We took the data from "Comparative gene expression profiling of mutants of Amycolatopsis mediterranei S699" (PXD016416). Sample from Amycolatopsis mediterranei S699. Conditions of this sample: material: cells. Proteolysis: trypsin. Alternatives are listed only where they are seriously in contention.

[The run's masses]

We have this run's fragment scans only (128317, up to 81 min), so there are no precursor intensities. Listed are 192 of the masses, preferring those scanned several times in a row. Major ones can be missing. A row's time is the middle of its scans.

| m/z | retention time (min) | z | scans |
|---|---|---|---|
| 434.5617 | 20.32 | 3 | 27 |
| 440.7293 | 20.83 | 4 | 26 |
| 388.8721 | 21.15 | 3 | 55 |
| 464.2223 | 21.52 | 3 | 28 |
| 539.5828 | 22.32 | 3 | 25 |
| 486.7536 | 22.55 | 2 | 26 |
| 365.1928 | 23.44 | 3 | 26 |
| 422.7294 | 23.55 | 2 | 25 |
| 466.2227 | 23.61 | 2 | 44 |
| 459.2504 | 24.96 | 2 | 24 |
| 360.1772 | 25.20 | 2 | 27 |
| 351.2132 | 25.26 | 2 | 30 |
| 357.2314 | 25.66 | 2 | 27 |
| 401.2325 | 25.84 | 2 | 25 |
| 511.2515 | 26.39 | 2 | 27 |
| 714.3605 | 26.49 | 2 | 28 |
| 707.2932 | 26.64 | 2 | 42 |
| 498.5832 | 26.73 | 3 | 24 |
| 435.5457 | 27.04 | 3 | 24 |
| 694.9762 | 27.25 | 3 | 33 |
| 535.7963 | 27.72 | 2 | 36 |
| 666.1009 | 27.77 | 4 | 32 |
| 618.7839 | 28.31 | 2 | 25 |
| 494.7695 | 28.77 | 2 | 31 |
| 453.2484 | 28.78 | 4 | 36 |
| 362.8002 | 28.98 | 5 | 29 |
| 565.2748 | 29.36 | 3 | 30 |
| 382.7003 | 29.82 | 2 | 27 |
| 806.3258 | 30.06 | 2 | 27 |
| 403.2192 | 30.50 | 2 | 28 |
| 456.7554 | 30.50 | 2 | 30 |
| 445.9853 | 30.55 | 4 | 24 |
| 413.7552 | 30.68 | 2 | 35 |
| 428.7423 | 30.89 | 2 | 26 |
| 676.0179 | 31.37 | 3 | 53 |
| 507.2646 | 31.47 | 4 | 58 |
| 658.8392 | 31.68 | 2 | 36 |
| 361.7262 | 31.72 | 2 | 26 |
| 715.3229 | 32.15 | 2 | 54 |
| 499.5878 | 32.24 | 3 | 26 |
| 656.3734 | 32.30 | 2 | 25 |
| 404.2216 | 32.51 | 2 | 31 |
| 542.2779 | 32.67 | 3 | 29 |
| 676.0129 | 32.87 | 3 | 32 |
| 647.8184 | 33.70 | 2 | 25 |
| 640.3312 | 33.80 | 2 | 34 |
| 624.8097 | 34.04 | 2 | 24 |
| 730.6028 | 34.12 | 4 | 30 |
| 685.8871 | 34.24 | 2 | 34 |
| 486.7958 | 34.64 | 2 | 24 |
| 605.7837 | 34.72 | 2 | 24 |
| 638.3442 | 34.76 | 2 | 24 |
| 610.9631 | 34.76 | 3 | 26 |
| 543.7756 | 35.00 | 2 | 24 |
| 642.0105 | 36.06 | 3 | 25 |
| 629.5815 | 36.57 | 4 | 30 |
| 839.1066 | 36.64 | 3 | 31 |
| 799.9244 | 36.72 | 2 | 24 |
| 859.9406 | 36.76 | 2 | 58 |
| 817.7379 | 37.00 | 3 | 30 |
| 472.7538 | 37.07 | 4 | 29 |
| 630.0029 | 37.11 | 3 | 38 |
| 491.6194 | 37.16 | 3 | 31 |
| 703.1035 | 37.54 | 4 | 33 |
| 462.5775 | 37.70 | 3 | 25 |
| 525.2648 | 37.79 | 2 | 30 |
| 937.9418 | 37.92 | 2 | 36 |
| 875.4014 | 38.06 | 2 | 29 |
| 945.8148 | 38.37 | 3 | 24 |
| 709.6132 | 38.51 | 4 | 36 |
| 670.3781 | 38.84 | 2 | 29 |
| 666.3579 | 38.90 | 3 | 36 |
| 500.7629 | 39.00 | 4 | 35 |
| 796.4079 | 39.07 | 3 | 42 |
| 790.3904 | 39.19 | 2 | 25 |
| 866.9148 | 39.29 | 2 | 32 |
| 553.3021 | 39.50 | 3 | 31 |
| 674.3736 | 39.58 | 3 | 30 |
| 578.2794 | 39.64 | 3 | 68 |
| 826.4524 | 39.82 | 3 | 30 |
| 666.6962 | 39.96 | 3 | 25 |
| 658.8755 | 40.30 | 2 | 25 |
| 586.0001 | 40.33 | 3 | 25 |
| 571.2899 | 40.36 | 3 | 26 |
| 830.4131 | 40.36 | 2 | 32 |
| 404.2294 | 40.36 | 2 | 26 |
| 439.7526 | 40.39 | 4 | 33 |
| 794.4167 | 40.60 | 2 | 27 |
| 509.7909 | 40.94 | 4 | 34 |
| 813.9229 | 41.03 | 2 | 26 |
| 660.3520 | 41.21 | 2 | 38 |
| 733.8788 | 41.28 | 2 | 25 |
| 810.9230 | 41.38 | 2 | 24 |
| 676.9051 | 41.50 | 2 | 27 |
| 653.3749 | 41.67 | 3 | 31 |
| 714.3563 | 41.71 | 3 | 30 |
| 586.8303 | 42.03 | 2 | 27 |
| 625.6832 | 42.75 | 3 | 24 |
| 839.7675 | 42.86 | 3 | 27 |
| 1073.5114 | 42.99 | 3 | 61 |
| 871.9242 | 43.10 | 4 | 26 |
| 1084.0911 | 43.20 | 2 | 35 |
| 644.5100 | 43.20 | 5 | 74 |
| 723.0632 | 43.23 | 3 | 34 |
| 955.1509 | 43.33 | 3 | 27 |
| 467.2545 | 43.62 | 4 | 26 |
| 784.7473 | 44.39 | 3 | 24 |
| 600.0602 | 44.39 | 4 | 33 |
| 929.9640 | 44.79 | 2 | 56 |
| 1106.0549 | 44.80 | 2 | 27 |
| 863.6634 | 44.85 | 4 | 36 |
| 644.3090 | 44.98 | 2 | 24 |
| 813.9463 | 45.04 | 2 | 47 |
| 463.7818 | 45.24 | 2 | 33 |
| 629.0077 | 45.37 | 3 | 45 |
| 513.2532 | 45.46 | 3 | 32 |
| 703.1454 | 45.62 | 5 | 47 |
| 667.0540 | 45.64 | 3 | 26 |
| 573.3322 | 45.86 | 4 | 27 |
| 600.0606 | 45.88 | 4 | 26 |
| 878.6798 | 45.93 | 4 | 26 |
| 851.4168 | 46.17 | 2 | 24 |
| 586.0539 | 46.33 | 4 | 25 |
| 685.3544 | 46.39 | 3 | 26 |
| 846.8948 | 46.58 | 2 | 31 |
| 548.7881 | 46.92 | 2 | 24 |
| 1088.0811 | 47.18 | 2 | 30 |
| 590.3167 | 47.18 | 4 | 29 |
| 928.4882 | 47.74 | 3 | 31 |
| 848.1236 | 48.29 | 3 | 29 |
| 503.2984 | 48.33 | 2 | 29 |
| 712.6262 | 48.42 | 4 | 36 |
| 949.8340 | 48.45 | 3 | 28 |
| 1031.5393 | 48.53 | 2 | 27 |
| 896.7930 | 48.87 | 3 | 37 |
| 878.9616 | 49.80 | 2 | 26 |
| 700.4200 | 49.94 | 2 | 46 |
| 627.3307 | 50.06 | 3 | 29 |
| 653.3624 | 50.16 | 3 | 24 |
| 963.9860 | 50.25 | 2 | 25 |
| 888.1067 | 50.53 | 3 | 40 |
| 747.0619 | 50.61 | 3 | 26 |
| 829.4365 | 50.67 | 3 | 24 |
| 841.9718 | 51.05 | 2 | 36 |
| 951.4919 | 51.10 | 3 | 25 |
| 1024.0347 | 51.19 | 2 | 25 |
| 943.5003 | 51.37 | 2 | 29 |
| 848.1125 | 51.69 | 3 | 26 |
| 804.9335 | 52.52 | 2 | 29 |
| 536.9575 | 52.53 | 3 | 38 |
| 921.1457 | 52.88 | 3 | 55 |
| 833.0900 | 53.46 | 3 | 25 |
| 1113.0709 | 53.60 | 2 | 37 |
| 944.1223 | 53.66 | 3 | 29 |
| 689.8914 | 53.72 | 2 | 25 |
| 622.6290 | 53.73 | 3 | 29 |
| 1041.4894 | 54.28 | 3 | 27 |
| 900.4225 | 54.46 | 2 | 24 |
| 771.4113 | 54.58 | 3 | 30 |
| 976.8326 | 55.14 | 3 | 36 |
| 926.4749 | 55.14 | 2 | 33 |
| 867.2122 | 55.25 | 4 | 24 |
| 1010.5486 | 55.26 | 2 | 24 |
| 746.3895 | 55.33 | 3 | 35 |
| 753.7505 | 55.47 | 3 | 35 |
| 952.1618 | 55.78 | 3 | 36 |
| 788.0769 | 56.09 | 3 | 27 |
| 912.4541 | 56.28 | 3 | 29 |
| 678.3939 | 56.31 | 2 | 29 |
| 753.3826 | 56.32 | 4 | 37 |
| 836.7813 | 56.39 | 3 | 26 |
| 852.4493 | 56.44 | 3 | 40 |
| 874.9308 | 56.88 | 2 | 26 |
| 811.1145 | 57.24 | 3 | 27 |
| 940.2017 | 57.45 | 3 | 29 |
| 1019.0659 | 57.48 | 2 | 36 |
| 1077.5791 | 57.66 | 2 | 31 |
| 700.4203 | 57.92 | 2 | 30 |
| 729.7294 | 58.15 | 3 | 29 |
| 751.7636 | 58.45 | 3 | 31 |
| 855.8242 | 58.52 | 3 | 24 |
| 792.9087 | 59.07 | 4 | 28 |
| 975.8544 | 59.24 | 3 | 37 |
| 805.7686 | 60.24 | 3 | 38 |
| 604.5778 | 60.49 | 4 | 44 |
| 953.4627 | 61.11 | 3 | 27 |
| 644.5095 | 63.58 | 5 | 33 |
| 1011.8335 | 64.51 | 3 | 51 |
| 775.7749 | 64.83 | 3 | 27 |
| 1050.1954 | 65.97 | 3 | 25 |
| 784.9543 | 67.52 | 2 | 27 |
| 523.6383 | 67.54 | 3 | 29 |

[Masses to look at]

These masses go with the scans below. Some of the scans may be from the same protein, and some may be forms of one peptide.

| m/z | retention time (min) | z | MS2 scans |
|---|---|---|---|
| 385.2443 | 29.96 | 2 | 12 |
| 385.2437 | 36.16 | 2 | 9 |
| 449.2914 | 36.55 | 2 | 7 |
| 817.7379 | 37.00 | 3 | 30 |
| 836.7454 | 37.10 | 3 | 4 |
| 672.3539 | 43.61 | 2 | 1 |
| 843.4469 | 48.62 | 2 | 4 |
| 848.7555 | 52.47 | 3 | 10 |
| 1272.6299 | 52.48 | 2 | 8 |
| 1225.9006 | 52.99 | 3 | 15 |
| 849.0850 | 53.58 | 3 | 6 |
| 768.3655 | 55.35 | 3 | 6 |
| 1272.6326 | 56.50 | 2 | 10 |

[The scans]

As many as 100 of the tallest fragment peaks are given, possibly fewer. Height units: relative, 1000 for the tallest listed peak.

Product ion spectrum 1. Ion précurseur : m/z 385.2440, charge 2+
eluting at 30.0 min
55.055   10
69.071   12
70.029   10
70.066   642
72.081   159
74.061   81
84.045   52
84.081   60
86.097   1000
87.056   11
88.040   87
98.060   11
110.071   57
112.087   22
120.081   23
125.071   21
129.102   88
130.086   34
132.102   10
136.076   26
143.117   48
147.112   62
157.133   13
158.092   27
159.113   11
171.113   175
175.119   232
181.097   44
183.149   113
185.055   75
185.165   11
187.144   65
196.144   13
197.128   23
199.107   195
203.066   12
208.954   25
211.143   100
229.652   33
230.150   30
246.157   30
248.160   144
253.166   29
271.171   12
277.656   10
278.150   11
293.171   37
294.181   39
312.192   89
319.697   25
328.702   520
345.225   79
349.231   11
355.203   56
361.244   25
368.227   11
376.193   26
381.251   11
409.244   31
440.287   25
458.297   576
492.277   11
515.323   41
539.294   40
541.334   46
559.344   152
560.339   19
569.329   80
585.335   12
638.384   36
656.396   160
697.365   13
Peptide candidates:
  LPTPITK - 99%
Source protein: YncI copper-binding domain-containing protein (RAM_00475, A0A9R0NQ68)
Fragment annotation: 147.112 y1; 248.160 y2; 361.244 y3; 458.297 y4; 229.652 y4(2+); 559.344 y5; 656.396 y6; 328.702 y6(2+); 211.143 b2; 312.192 b3; 409.244 b4; 129.102 y1-H2O; 130.086 y1-NH3; 230.150 y2-H2O; 440.287 y4-H2O; 541.334 y5-H2O; 271.171 y5-H2O(2+); 638.384 y6-H2O; 319.697 y6-H2O(2+); 294.181 b3-H2O; 183.149 a2; 381.251 a4; 171.113 internal PT-CO; 181.097 internal PT-H2O; 199.107 internal PT; 70.066 imm P; 74.061 imm T; 84.081 imm K-NH3; 86.097 imm L/I

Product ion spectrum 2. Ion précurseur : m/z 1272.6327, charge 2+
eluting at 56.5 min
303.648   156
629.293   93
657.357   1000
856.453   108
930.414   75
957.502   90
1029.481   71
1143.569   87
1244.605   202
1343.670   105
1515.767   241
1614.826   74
Peptide candidates:
  DNGTQITEAVTAVTWTAQPGNELK - 90%
Source protein: YncI copper-binding domain-containing protein (RAM_00475, A0A9R0NQ68)
Fragment annotation: 657.357 y6; 856.453 y8; 957.502 y9; 1143.569 y10; 1244.605 y11; 1343.670 y12; 1515.767 y14; 1614.826 y15; 629.293 b6; 930.414 b9; 1029.481 b10

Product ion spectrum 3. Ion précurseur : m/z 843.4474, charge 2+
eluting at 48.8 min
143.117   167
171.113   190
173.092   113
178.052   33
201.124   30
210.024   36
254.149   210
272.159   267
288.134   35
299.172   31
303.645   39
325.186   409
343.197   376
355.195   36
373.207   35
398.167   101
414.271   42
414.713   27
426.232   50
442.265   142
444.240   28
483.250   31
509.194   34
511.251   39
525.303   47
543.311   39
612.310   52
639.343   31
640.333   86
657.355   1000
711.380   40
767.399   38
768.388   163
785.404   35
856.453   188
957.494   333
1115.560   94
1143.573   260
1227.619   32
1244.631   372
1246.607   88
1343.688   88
Against scan 2, the neutral mass is about 858.37 Da lighter. The peaks in common include that scan's y6, y8, y9, y10, y11 and y12. Moved by the same mass: that scan's b10 to 171.113 (b2 here).
Peptide candidates:
  AVTAVTWTAQPGNELK - 99%
Source protein: YncI copper-binding domain-containing protein (RAM_00475, A0A9R0NQ68)
Fragment annotation: 657.355 y6; 785.404 y7; 856.453 y8; 957.494 y9; 1143.573 y10; 1244.631 y11; 1343.688 y12; 171.113 b2; 272.159 b3; 343.197 b4; 442.265 b5; 543.311 b6; 639.343 y6-H2O; 640.333 y6-NH3; 767.399 y7-H2O; 768.388 y7-NH3; 254.149 b3-H2O; 325.186 b4-H2O; 525.303 b6-H2O; 711.380 b7-H2O; 143.117 a2; 414.271 a5; 173.092 internal TA; 201.124 internal VT; 288.134 internal TW; 373.207 internal TAVT; 398.167 internal PGNE; 511.251 internal PGNEL

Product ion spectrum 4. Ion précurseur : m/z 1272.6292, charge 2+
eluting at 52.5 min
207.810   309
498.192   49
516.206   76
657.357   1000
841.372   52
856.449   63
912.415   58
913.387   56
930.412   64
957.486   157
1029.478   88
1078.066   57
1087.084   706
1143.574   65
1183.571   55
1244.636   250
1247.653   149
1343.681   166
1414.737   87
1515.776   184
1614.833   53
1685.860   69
The same precursor as scan 2, but 4 min earlier. The peaks in common include scan 2's b10, y6, y8, y9, y10, y12, y14 and y15.
Peptide candidates:
  DNGTQITEAVTAVTWTAQPGNELK - 90%
Source protein: YncI copper-binding domain-containing protein (RAM_00475, A0A9R0NQ68)
Fragment annotation: 657.357 y6; 856.449 y8; 957.486 y9; 1143.574 y10; 1244.636 y11; 1343.681 y12; 1414.737 y13; 1515.776 y14; 1614.833 y15; 1685.860 y16; 516.206 b5; 930.412 b9; 1029.478 b10; 498.192 b5-H2O; 841.372 b8-H2O; 912.415 b9-H2O; 913.387 b9-NH3; 1183.571 b12-H2O

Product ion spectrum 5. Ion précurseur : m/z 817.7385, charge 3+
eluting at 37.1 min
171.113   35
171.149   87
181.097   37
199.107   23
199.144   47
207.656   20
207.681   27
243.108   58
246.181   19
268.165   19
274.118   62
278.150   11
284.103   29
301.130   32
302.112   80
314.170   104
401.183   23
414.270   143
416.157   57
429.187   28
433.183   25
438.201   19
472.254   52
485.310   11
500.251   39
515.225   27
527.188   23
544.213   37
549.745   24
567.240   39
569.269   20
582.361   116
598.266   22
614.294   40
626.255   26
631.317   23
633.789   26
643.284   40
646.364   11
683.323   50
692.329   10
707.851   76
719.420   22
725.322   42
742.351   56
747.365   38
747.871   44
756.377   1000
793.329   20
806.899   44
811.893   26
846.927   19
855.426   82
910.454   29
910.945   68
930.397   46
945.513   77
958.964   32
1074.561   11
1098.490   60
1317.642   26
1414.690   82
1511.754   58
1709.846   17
Peptide candidates:
  VVDWNQPTPPGGEEPEHPAPAVK - 99%
Source protein: YncI copper-binding domain-containing protein (RAM_00475, A0A9R0NQ68)
Fragment annotation: 246.181 y2; 414.270 y4; 485.310 y5; 582.361 y6; 719.420 y7; 945.513 y9; 1074.561 y10; 1317.642 y13; 1414.690 y14; 707.851 y14(2+); 1511.754 y15; 756.377 y15(2+); 806.899 y16(2+); 1709.846 y17; 855.426 y17(2+); 199.144 b2; 314.170 b3; 500.251 b4; 614.294 b5; 742.351 b6; 747.365 y15-H2O(2+); 747.871 y15-NH3(2+); 910.454 y18-H2O(2+); 910.945 y18-NH3(2+); 725.322 b6-NH3; 171.149 a2; 472.254 a4; 171.113 internal AV; 181.097 internal PT-H2O; 199.107 internal PT; 243.108 internal NQ; 268.165 internal PAV; 274.118 internal DW-CO; 301.130 internal WN; 302.112 internal DW; 401.183 internal VDW; 416.157 internal DWN; 429.187 internal WNQ; 438.201 internal PPGGE; 515.225 internal VDWN; 544.213 internal DWNQ; 567.240 internal PPGGEE

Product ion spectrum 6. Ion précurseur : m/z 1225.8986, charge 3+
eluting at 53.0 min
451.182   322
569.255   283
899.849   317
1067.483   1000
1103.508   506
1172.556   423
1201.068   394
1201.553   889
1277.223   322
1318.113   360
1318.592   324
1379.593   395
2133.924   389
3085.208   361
Peptide candidates:
  ATDYQEFSVSFGPLPTNVDEVEFPAHQTYSDGK - 60%
Source protein: YncI copper-binding domain-containing protein (RAM_00475, A0A9R0NQ68), if the peptide is right
Fragment annotation: 569.255 y5; 1103.508 y10; 1067.483 y19(2+); 1172.556 y21(2+); 1201.068 y22(2+); 1318.113 y24(2+); 451.182 b4

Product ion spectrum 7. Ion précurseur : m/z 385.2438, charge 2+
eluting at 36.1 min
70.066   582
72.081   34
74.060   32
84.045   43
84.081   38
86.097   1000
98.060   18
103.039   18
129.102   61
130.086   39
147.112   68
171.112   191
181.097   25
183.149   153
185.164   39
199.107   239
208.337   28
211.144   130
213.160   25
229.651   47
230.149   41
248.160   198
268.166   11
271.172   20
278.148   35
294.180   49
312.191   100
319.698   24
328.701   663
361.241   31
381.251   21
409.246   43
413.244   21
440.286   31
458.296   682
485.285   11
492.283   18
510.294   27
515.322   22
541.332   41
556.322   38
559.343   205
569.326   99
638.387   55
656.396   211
Same precursor as scan 1, but 6 min later. The peaks in common include that scan's y1, y2, y3, y4, y4(2+), y5, y6 and y6(2+).
Peptide candidates:
  LPTPITK - 99%
Source protein: YncI copper-binding domain-containing protein (RAM_00475, A0A9R0NQ68)
Fragment annotation: 147.112 y1; 248.160 y2; 361.241 y3; 458.296 y4; 229.651 y4(2+); 559.343 y5; 656.396 y6; 328.701 y6(2+); 211.144 b2; 312.191 b3; 409.246 b4; 129.102 y1-H2O; 130.086 y1-NH3; 230.149 y2-H2O; 440.286 y4-H2O; 541.332 y5-H2O; 271.172 y5-H2O(2+); 638.387 y6-H2O; 319.698 y6-H2O(2+); 294.180 b3-H2O; 183.149 a2; 381.251 a4; 171.112 internal PT-CO; 181.097 internal PT-H2O; 199.107 internal PT; 510.294 internal PTPIT; 70.066 imm P; 74.060 imm T; 84.081 imm K-NH3; 86.097 imm L/I

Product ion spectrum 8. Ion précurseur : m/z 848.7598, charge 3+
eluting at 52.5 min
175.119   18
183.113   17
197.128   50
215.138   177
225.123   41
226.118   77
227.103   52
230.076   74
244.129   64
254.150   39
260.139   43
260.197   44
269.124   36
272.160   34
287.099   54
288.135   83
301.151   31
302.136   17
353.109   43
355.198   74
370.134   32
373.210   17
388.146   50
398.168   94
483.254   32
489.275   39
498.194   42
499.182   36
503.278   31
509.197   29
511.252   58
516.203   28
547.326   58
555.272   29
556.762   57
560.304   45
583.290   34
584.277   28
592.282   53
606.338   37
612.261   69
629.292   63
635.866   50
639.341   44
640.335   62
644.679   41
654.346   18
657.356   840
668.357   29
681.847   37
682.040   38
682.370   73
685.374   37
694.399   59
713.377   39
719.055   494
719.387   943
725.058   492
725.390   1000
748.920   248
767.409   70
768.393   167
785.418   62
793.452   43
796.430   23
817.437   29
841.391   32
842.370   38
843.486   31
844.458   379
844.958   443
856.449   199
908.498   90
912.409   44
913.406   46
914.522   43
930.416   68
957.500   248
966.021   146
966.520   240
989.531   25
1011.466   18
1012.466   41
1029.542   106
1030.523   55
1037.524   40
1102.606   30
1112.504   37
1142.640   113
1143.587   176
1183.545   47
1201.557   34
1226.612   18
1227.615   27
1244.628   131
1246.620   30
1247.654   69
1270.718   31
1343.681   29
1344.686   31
The same neutral mass as scan 2, at another charge, but 4 min earlier. Shared peaks include that scan's b6, b9, y6, y8, y9, y10, y11 and y12.
Peptide candidates:
  DNGTQITEAVTAVTWTAQPGNELK - 99%
Source protein: YncI copper-binding domain-containing protein (RAM_00475, A0A9R0NQ68)
Fragment annotation: 260.197 y2; 503.278 y4; 560.304 y5; 657.356 y6; 785.418 y7; 856.449 y8; 957.500 y9; 1143.587 y10; 1244.628 y11; 1343.681 y12; 230.076 b2; 287.099 b3; 388.146 b4; 516.203 b5; 629.292 b6; 930.416 b9; 1201.557 b12; 639.341 y6-H2O; 640.335 y6-NH3; 767.409 y7-H2O; 768.393 y7-NH3; 1226.612 y11-H2O; 1227.615 y11-NH3; 370.134 b4-H2O; 498.194 b5-H2O; 499.182 b5-NH3; 612.261 b6-NH3; 912.409 b9-H2O; 913.406 b9-NH3; 1011.466 b10-H2O; 1012.466 b10-NH3; 1112.504 b11-H2O; 1183.545 b12-H2O; 254.150 internal AVT-H2O; 269.124 internal PGN; 272.160 internal AVT; 301.151 internal TAQ; 302.136 internal TEA; 373.210 internal TAVT; 398.168 internal PGNE; 511.252 internal PGNEL; 1344.686 y12 13C

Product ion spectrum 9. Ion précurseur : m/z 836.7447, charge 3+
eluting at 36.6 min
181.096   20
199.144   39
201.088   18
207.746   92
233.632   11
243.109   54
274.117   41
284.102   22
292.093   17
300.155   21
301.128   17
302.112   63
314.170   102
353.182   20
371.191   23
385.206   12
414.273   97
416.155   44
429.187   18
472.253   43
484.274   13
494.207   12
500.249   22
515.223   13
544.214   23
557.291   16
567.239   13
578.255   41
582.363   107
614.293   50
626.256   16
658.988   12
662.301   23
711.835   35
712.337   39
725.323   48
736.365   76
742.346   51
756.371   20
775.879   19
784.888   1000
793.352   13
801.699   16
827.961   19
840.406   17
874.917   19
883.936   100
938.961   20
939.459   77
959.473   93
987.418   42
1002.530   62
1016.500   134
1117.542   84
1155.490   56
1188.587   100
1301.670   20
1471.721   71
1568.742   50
Peptide candidates:
  VVDWNQPTPPGGEEPEH[+57.0215]PAPAVK - 25%
  VVDWNQPTPPGGEEPE[+57.0215]HPAPAVK - 15%
These differ only in where the modification sits.
Source protein: YncI copper-binding domain-containing protein (RAM_00475, A0A9R0NQ68), if the peptide is right
Fragment annotation (top candidate): 414.273 y4; 582.363 y6; 1002.530 y9; 1471.721 y14; 736.365 y14(2+); 1568.742 y15; 784.888 y15(2+); 883.936 y17(2+); 199.144 b2; 314.170 b3; 500.249 b4; 614.293 b5; 742.346 b6; 557.291 y10-H2O(2+); 775.879 y15-H2O(2+); 874.917 y17-H2O(2+); 938.961 y18-H2O(2+); 939.459 y18-NH3(2+); 725.323 b6-NH3; 1117.542 b10-NH3; 472.253 a4; 243.109 internal NQ; 274.117 internal DW-CO; 301.128 internal WN; 302.112 internal DW; 353.182 internal TPPG; 416.155 internal DWN; 429.187 internal WNQ; 515.223 internal VDWN; 544.214 internal DWNQ; 567.239 internal PPGGEE

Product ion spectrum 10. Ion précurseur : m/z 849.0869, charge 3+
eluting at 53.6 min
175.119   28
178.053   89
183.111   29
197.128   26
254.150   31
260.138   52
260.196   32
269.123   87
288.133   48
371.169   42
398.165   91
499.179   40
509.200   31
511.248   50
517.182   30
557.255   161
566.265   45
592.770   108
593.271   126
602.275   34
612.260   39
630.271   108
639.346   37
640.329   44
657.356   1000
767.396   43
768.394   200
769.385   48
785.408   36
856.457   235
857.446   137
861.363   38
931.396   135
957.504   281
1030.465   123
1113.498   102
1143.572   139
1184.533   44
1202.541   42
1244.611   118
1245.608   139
Against scan 8, this peptide measures about 0.98 Da heavier. The peaks in common include that scan's y2, y6, y7, y8, y9, y10 and y11. Moved by the same mass: scan 8's b5 to 517.182, b6 to 630.271, b9 to 931.396, b12 to 1202.541.
Peptide candidates:
  DN[+0.9840]GTQITEAVTAVTWTAQPGNELK - 90%
  DNGTQ[+0.9840]ITEAVTAVTWTAQPGNELK - 5%
These differ only in where the modification sits.
Source protein: YncI copper-binding domain-containing protein (RAM_00475, A0A9R0NQ68)
Fragment annotation (top candidate): 260.196 y2; 657.356 y6; 785.408 y7; 856.457 y8; 957.504 y9; 1143.572 y10; 1244.611 y11; 517.182 b5; 630.271 b6; 931.396 b9; 1030.465 b10; 1202.541 b12; 639.346 y6-H2O; 640.329 y6-NH3; 767.396 y7-H2O; 768.394 y7-NH3; 499.179 b5-H2O; 612.260 b6-H2O; 1113.498 b11-H2O; 1184.533 b12-H2O; 602.275 a6; 260.138 internal TW-CO; 269.123 internal PGN; 288.133 internal TW; 398.165 internal PGNE; 511.248 internal PGNEL; 1245.608 y11 13C

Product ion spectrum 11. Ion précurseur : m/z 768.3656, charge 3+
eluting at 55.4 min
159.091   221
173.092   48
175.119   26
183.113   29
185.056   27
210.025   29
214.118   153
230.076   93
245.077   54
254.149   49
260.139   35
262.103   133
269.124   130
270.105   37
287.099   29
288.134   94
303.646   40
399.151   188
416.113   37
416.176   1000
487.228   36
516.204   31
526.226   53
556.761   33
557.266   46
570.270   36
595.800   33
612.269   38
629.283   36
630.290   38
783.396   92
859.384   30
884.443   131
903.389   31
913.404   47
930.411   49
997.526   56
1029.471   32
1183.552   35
Compared with scan 4, this peptide measures about 241.17 Da lighter. Recurring here: that scan's b5, b9 and b10.
Peptide candidates:
  DNGTQITEAVTAVTWTAQPGNE - 90%
Source protein: YncI copper-binding domain-containing protein (RAM_00475, A0A9R0NQ68)
Fragment annotation: 262.103 y2; 416.176 y4; 230.076 b2; 287.099 b3; 516.204 b5; 629.283 b6; 859.384 b8; 930.411 b9; 1029.471 b10; 245.077 y2-NH3; 399.151 y4-NH3; 526.226 y5-H2O; 612.269 b6-NH3; 913.404 b9-NH3; 1183.552 b12-H2O; 173.092 internal TA; 260.139 internal TW-CO; 269.124 internal PGN; 288.134 internal TW; 487.228 internal WTAQ; 159.091 imm W

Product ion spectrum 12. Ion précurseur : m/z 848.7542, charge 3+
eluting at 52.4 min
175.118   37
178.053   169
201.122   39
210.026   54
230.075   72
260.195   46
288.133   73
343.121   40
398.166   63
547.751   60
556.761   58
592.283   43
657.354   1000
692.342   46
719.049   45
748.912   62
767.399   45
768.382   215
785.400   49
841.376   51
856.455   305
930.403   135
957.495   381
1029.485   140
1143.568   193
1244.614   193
Same neutral mass as scan 4, at another charge and at about the same time. The peaks in common include that scan's b9, b10, y6, y8, y9, y10 and y11.
Peptide candidates:
  DNGTQITEAVTAVTWTAQPGNELK - 90%
Source protein: YncI copper-binding domain-containing protein (RAM_00475, A0A9R0NQ68)
Fragment annotation: 260.195 y2; 657.354 y6; 785.400 y7; 856.455 y8; 957.495 y9; 1143.568 y10; 1244.614 y11; 230.075 b2; 930.403 b9; 1029.485 b10; 767.399 y7-H2O; 768.382 y7-NH3; 841.376 b8-H2O; 201.122 internal VT; 288.133 internal TW; 398.166 internal PGNE

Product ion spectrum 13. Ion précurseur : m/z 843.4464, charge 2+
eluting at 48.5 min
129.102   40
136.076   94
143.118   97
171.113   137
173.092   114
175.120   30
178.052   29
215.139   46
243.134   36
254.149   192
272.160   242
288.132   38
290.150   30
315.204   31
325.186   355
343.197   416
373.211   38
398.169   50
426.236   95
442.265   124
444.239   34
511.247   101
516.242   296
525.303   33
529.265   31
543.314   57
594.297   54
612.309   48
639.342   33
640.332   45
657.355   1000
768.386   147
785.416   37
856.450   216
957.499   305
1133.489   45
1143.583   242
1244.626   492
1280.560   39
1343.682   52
Same precursor as scan 3 and at about the same time. The peaks in common include scan 3's b6, y6, y7, y8, y9, y10, y11 and y12.
Peptide candidates:
  AVTAVTWTAQPGNELK - 99%
Source protein: YncI copper-binding domain-containing protein (RAM_00475, A0A9R0NQ68)
Fragment annotation: 657.355 y6; 785.416 y7; 856.450 y8; 957.499 y9; 1143.583 y10; 1244.626 y11; 1343.682 y12; 171.113 b2; 272.160 b3; 343.197 b4; 442.265 b5; 543.314 b6; 129.102 y1-H2O; 639.342 y6-H2O; 640.332 y6-NH3; 768.386 y7-NH3; 254.149 b3-H2O; 325.186 b4-H2O; 525.303 b6-H2O; 143.118 a2; 315.204 a4; 173.092 internal TA; 215.139 internal EL-CO; 243.134 internal EL; 288.132 internal TW; 398.169 internal PGNE; 511.247 internal PGNEL

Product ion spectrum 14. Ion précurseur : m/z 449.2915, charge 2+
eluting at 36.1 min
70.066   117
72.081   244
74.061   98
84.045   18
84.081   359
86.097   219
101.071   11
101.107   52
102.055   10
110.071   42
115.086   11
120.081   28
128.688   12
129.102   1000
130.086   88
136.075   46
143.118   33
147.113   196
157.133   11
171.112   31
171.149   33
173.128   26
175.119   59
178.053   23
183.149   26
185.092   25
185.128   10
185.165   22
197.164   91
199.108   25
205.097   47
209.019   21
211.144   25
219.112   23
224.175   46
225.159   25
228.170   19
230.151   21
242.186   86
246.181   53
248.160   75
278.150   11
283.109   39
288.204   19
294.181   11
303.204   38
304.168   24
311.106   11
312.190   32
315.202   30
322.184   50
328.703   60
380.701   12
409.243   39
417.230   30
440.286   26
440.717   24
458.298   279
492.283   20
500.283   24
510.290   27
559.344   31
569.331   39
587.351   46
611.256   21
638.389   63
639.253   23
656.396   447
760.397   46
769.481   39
Compared with scan 1, the neutral mass is about 128.09 Da heavier. The peaks in common include scan 1's y1, y2, y4, y5, y6 and y6(2+). Shifted by that mass: that scan's b3 to 440.286 (b4 here).
Peptide candidates:
  KLPTPITK - 99%
Source protein: YncI copper-binding domain-containing protein (RAM_00475, A0A9R0NQ68)
Fragment annotation: 147.113 y1; 248.160 y2; 458.298 y4; 559.344 y5; 656.396 y6; 328.703 y6(2+); 769.481 y7; 242.186 b2; 440.286 b4; 129.102 y1-H2O; 130.086 y1-NH3; 230.151 y2-H2O; 638.389 y6-H2O; 224.175 b2-H2O; 225.159 b2-NH3; 101.107 a1; 294.181 internal LPT-H2O; 312.190 internal LPT; 409.243 internal LPTP; 510.290 internal PTPIT; 70.066 imm P; 74.061 imm T; 84.081 imm K-NH3; 86.097 imm L/I

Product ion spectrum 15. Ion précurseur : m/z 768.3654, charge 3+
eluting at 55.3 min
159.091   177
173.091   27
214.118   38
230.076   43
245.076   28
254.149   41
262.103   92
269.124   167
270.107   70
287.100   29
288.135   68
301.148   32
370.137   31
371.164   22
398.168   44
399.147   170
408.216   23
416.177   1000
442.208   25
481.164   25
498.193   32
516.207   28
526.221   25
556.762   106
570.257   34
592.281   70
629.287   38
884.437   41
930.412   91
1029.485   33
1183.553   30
Same precursor as scan 11 and at about the same time. Recurring here: scan 11's b2, b3, b5, b6, b9, b10, y2 and y4.
Peptide candidates:
  DNGTQITEAVTAVTWTAQPGNE - 90%
Source protein: YncI copper-binding domain-containing protein (RAM_00475, A0A9R0NQ68)
Fragment annotation: 262.103 y2; 416.177 y4; 230.076 b2; 287.100 b3; 516.207 b5; 629.287 b6; 930.412 b9; 1029.485 b10; 245.076 y2-NH3; 398.168 y4-H2O; 399.147 y4-NH3; 526.221 y5-H2O; 370.137 b4-H2O; 498.193 b5-H2O; 1183.553 b12-H2O; 173.091 internal TA; 269.124 internal PGN; 288.135 internal TW; 301.148 internal TAQ; 159.091 imm W

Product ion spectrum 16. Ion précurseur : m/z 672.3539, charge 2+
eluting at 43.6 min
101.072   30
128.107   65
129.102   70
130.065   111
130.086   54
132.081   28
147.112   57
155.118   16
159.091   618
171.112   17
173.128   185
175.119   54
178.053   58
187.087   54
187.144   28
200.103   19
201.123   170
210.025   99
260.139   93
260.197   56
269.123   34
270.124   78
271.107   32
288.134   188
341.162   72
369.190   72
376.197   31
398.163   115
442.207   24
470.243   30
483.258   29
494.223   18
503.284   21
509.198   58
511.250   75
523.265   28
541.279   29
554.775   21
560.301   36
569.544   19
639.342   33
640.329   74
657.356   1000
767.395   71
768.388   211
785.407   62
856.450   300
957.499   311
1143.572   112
Against scan 13, this peptide measures about 342.19 Da lighter. Shared peaks include that scan's y6, y7, y8, y9 and y10. Moved by the same mass: scan 13's b6 to 201.123 (b2 here).
Peptide candidates:
  VTWTAQPGNELK - 99%
Source protein: YncI copper-binding domain-containing protein (RAM_00475, A0A9R0NQ68)
Fragment annotation: 147.112 y1; 260.197 y2; 503.284 y4; 560.301 y5; 657.356 y6; 785.407 y7; 856.450 y8; 957.499 y9; 1143.572 y10; 201.123 b2; 129.102 y1-H2O; 130.086 y1-NH3; 639.342 y6-H2O; 640.329 y6-NH3; 767.395 y7-H2O; 768.388 y7-NH3; 369.190 b3-H2O; 470.243 b4-H2O; 541.279 b5-H2O; 173.128 a2; 200.103 internal AQ; 260.139 internal TW-CO; 269.123 internal PGN; 270.124 internal TW-H2O; 288.134 internal TW; 398.163 internal PGNE; 511.250 internal PGNEL; 101.072 imm Q; 159.091 imm W

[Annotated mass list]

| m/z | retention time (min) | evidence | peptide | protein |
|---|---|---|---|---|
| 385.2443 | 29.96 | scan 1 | LPTPITK | YncI copper-binding domain-containing protein (A0A9R0NQ68) |
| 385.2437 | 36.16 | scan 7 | LPTPITK | YncI copper-binding domain-containing protein (A0A9R0NQ68) |
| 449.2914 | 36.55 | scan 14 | KLPTPITK | YncI copper-binding domain-containing protein (A0A9R0NQ68) |
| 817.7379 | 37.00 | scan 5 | VVDWNQPTPPGGEEPEHPAPAVK | YncI copper-binding domain-containing protein (A0A9R0NQ68) |
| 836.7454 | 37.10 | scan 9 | VVDWNQPTPPGGEEPEH[+57.0215]PAPAVK (only a guess) | YncI copper-binding domain-containing protein (A0A9R0NQ68), if the peptide is right |
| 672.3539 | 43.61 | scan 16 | VTWTAQPGNELK | YncI copper-binding domain-containing protein (A0A9R0NQ68) |
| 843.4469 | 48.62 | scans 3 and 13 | AVTAVTWTAQPGNELK | YncI copper-binding domain-containing protein (A0A9R0NQ68) |
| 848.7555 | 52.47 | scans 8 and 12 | DNGTQITEAVTAVTWTAQPGNELK | YncI copper-binding domain-containing protein (A0A9R0NQ68) |
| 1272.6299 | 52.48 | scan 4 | DNGTQITEAVTAVTWTAQPGNELK | YncI copper-binding domain-containing protein (A0A9R0NQ68) |
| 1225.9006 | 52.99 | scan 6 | ATDYQEFSVSFGPLPTNVDEVEFPAHQTYSDGK (uncertain) | YncI copper-binding domain-containing protein (A0A9R0NQ68), if the peptide is right |
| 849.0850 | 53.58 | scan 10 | DN[+0.9840]GTQITEAVTAVTWTAQPGNELK (site uncertain) | YncI copper-binding domain-containing protein (A0A9R0NQ68) |
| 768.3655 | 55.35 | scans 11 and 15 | DNGTQITEAVTAVTWTAQPGNE | YncI copper-binding domain-containing protein (A0A9R0NQ68) |
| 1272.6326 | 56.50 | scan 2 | DNGTQITEAVTAVTWTAQPGNELK | YncI copper-binding domain-containing protein (A0A9R0NQ68) |

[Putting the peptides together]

- Scans 1, 2, 3, 4, 5, 7, 8, 10, 11, 12, 13, 14, 15 and 16: 7 peptides of YncI copper-binding domain-containing protein (RAM_00475, A0A9R0NQ68). These scans cover residues 93-124 and 158-180 of its 255 residues. Scans 6 and 9 may belong here too.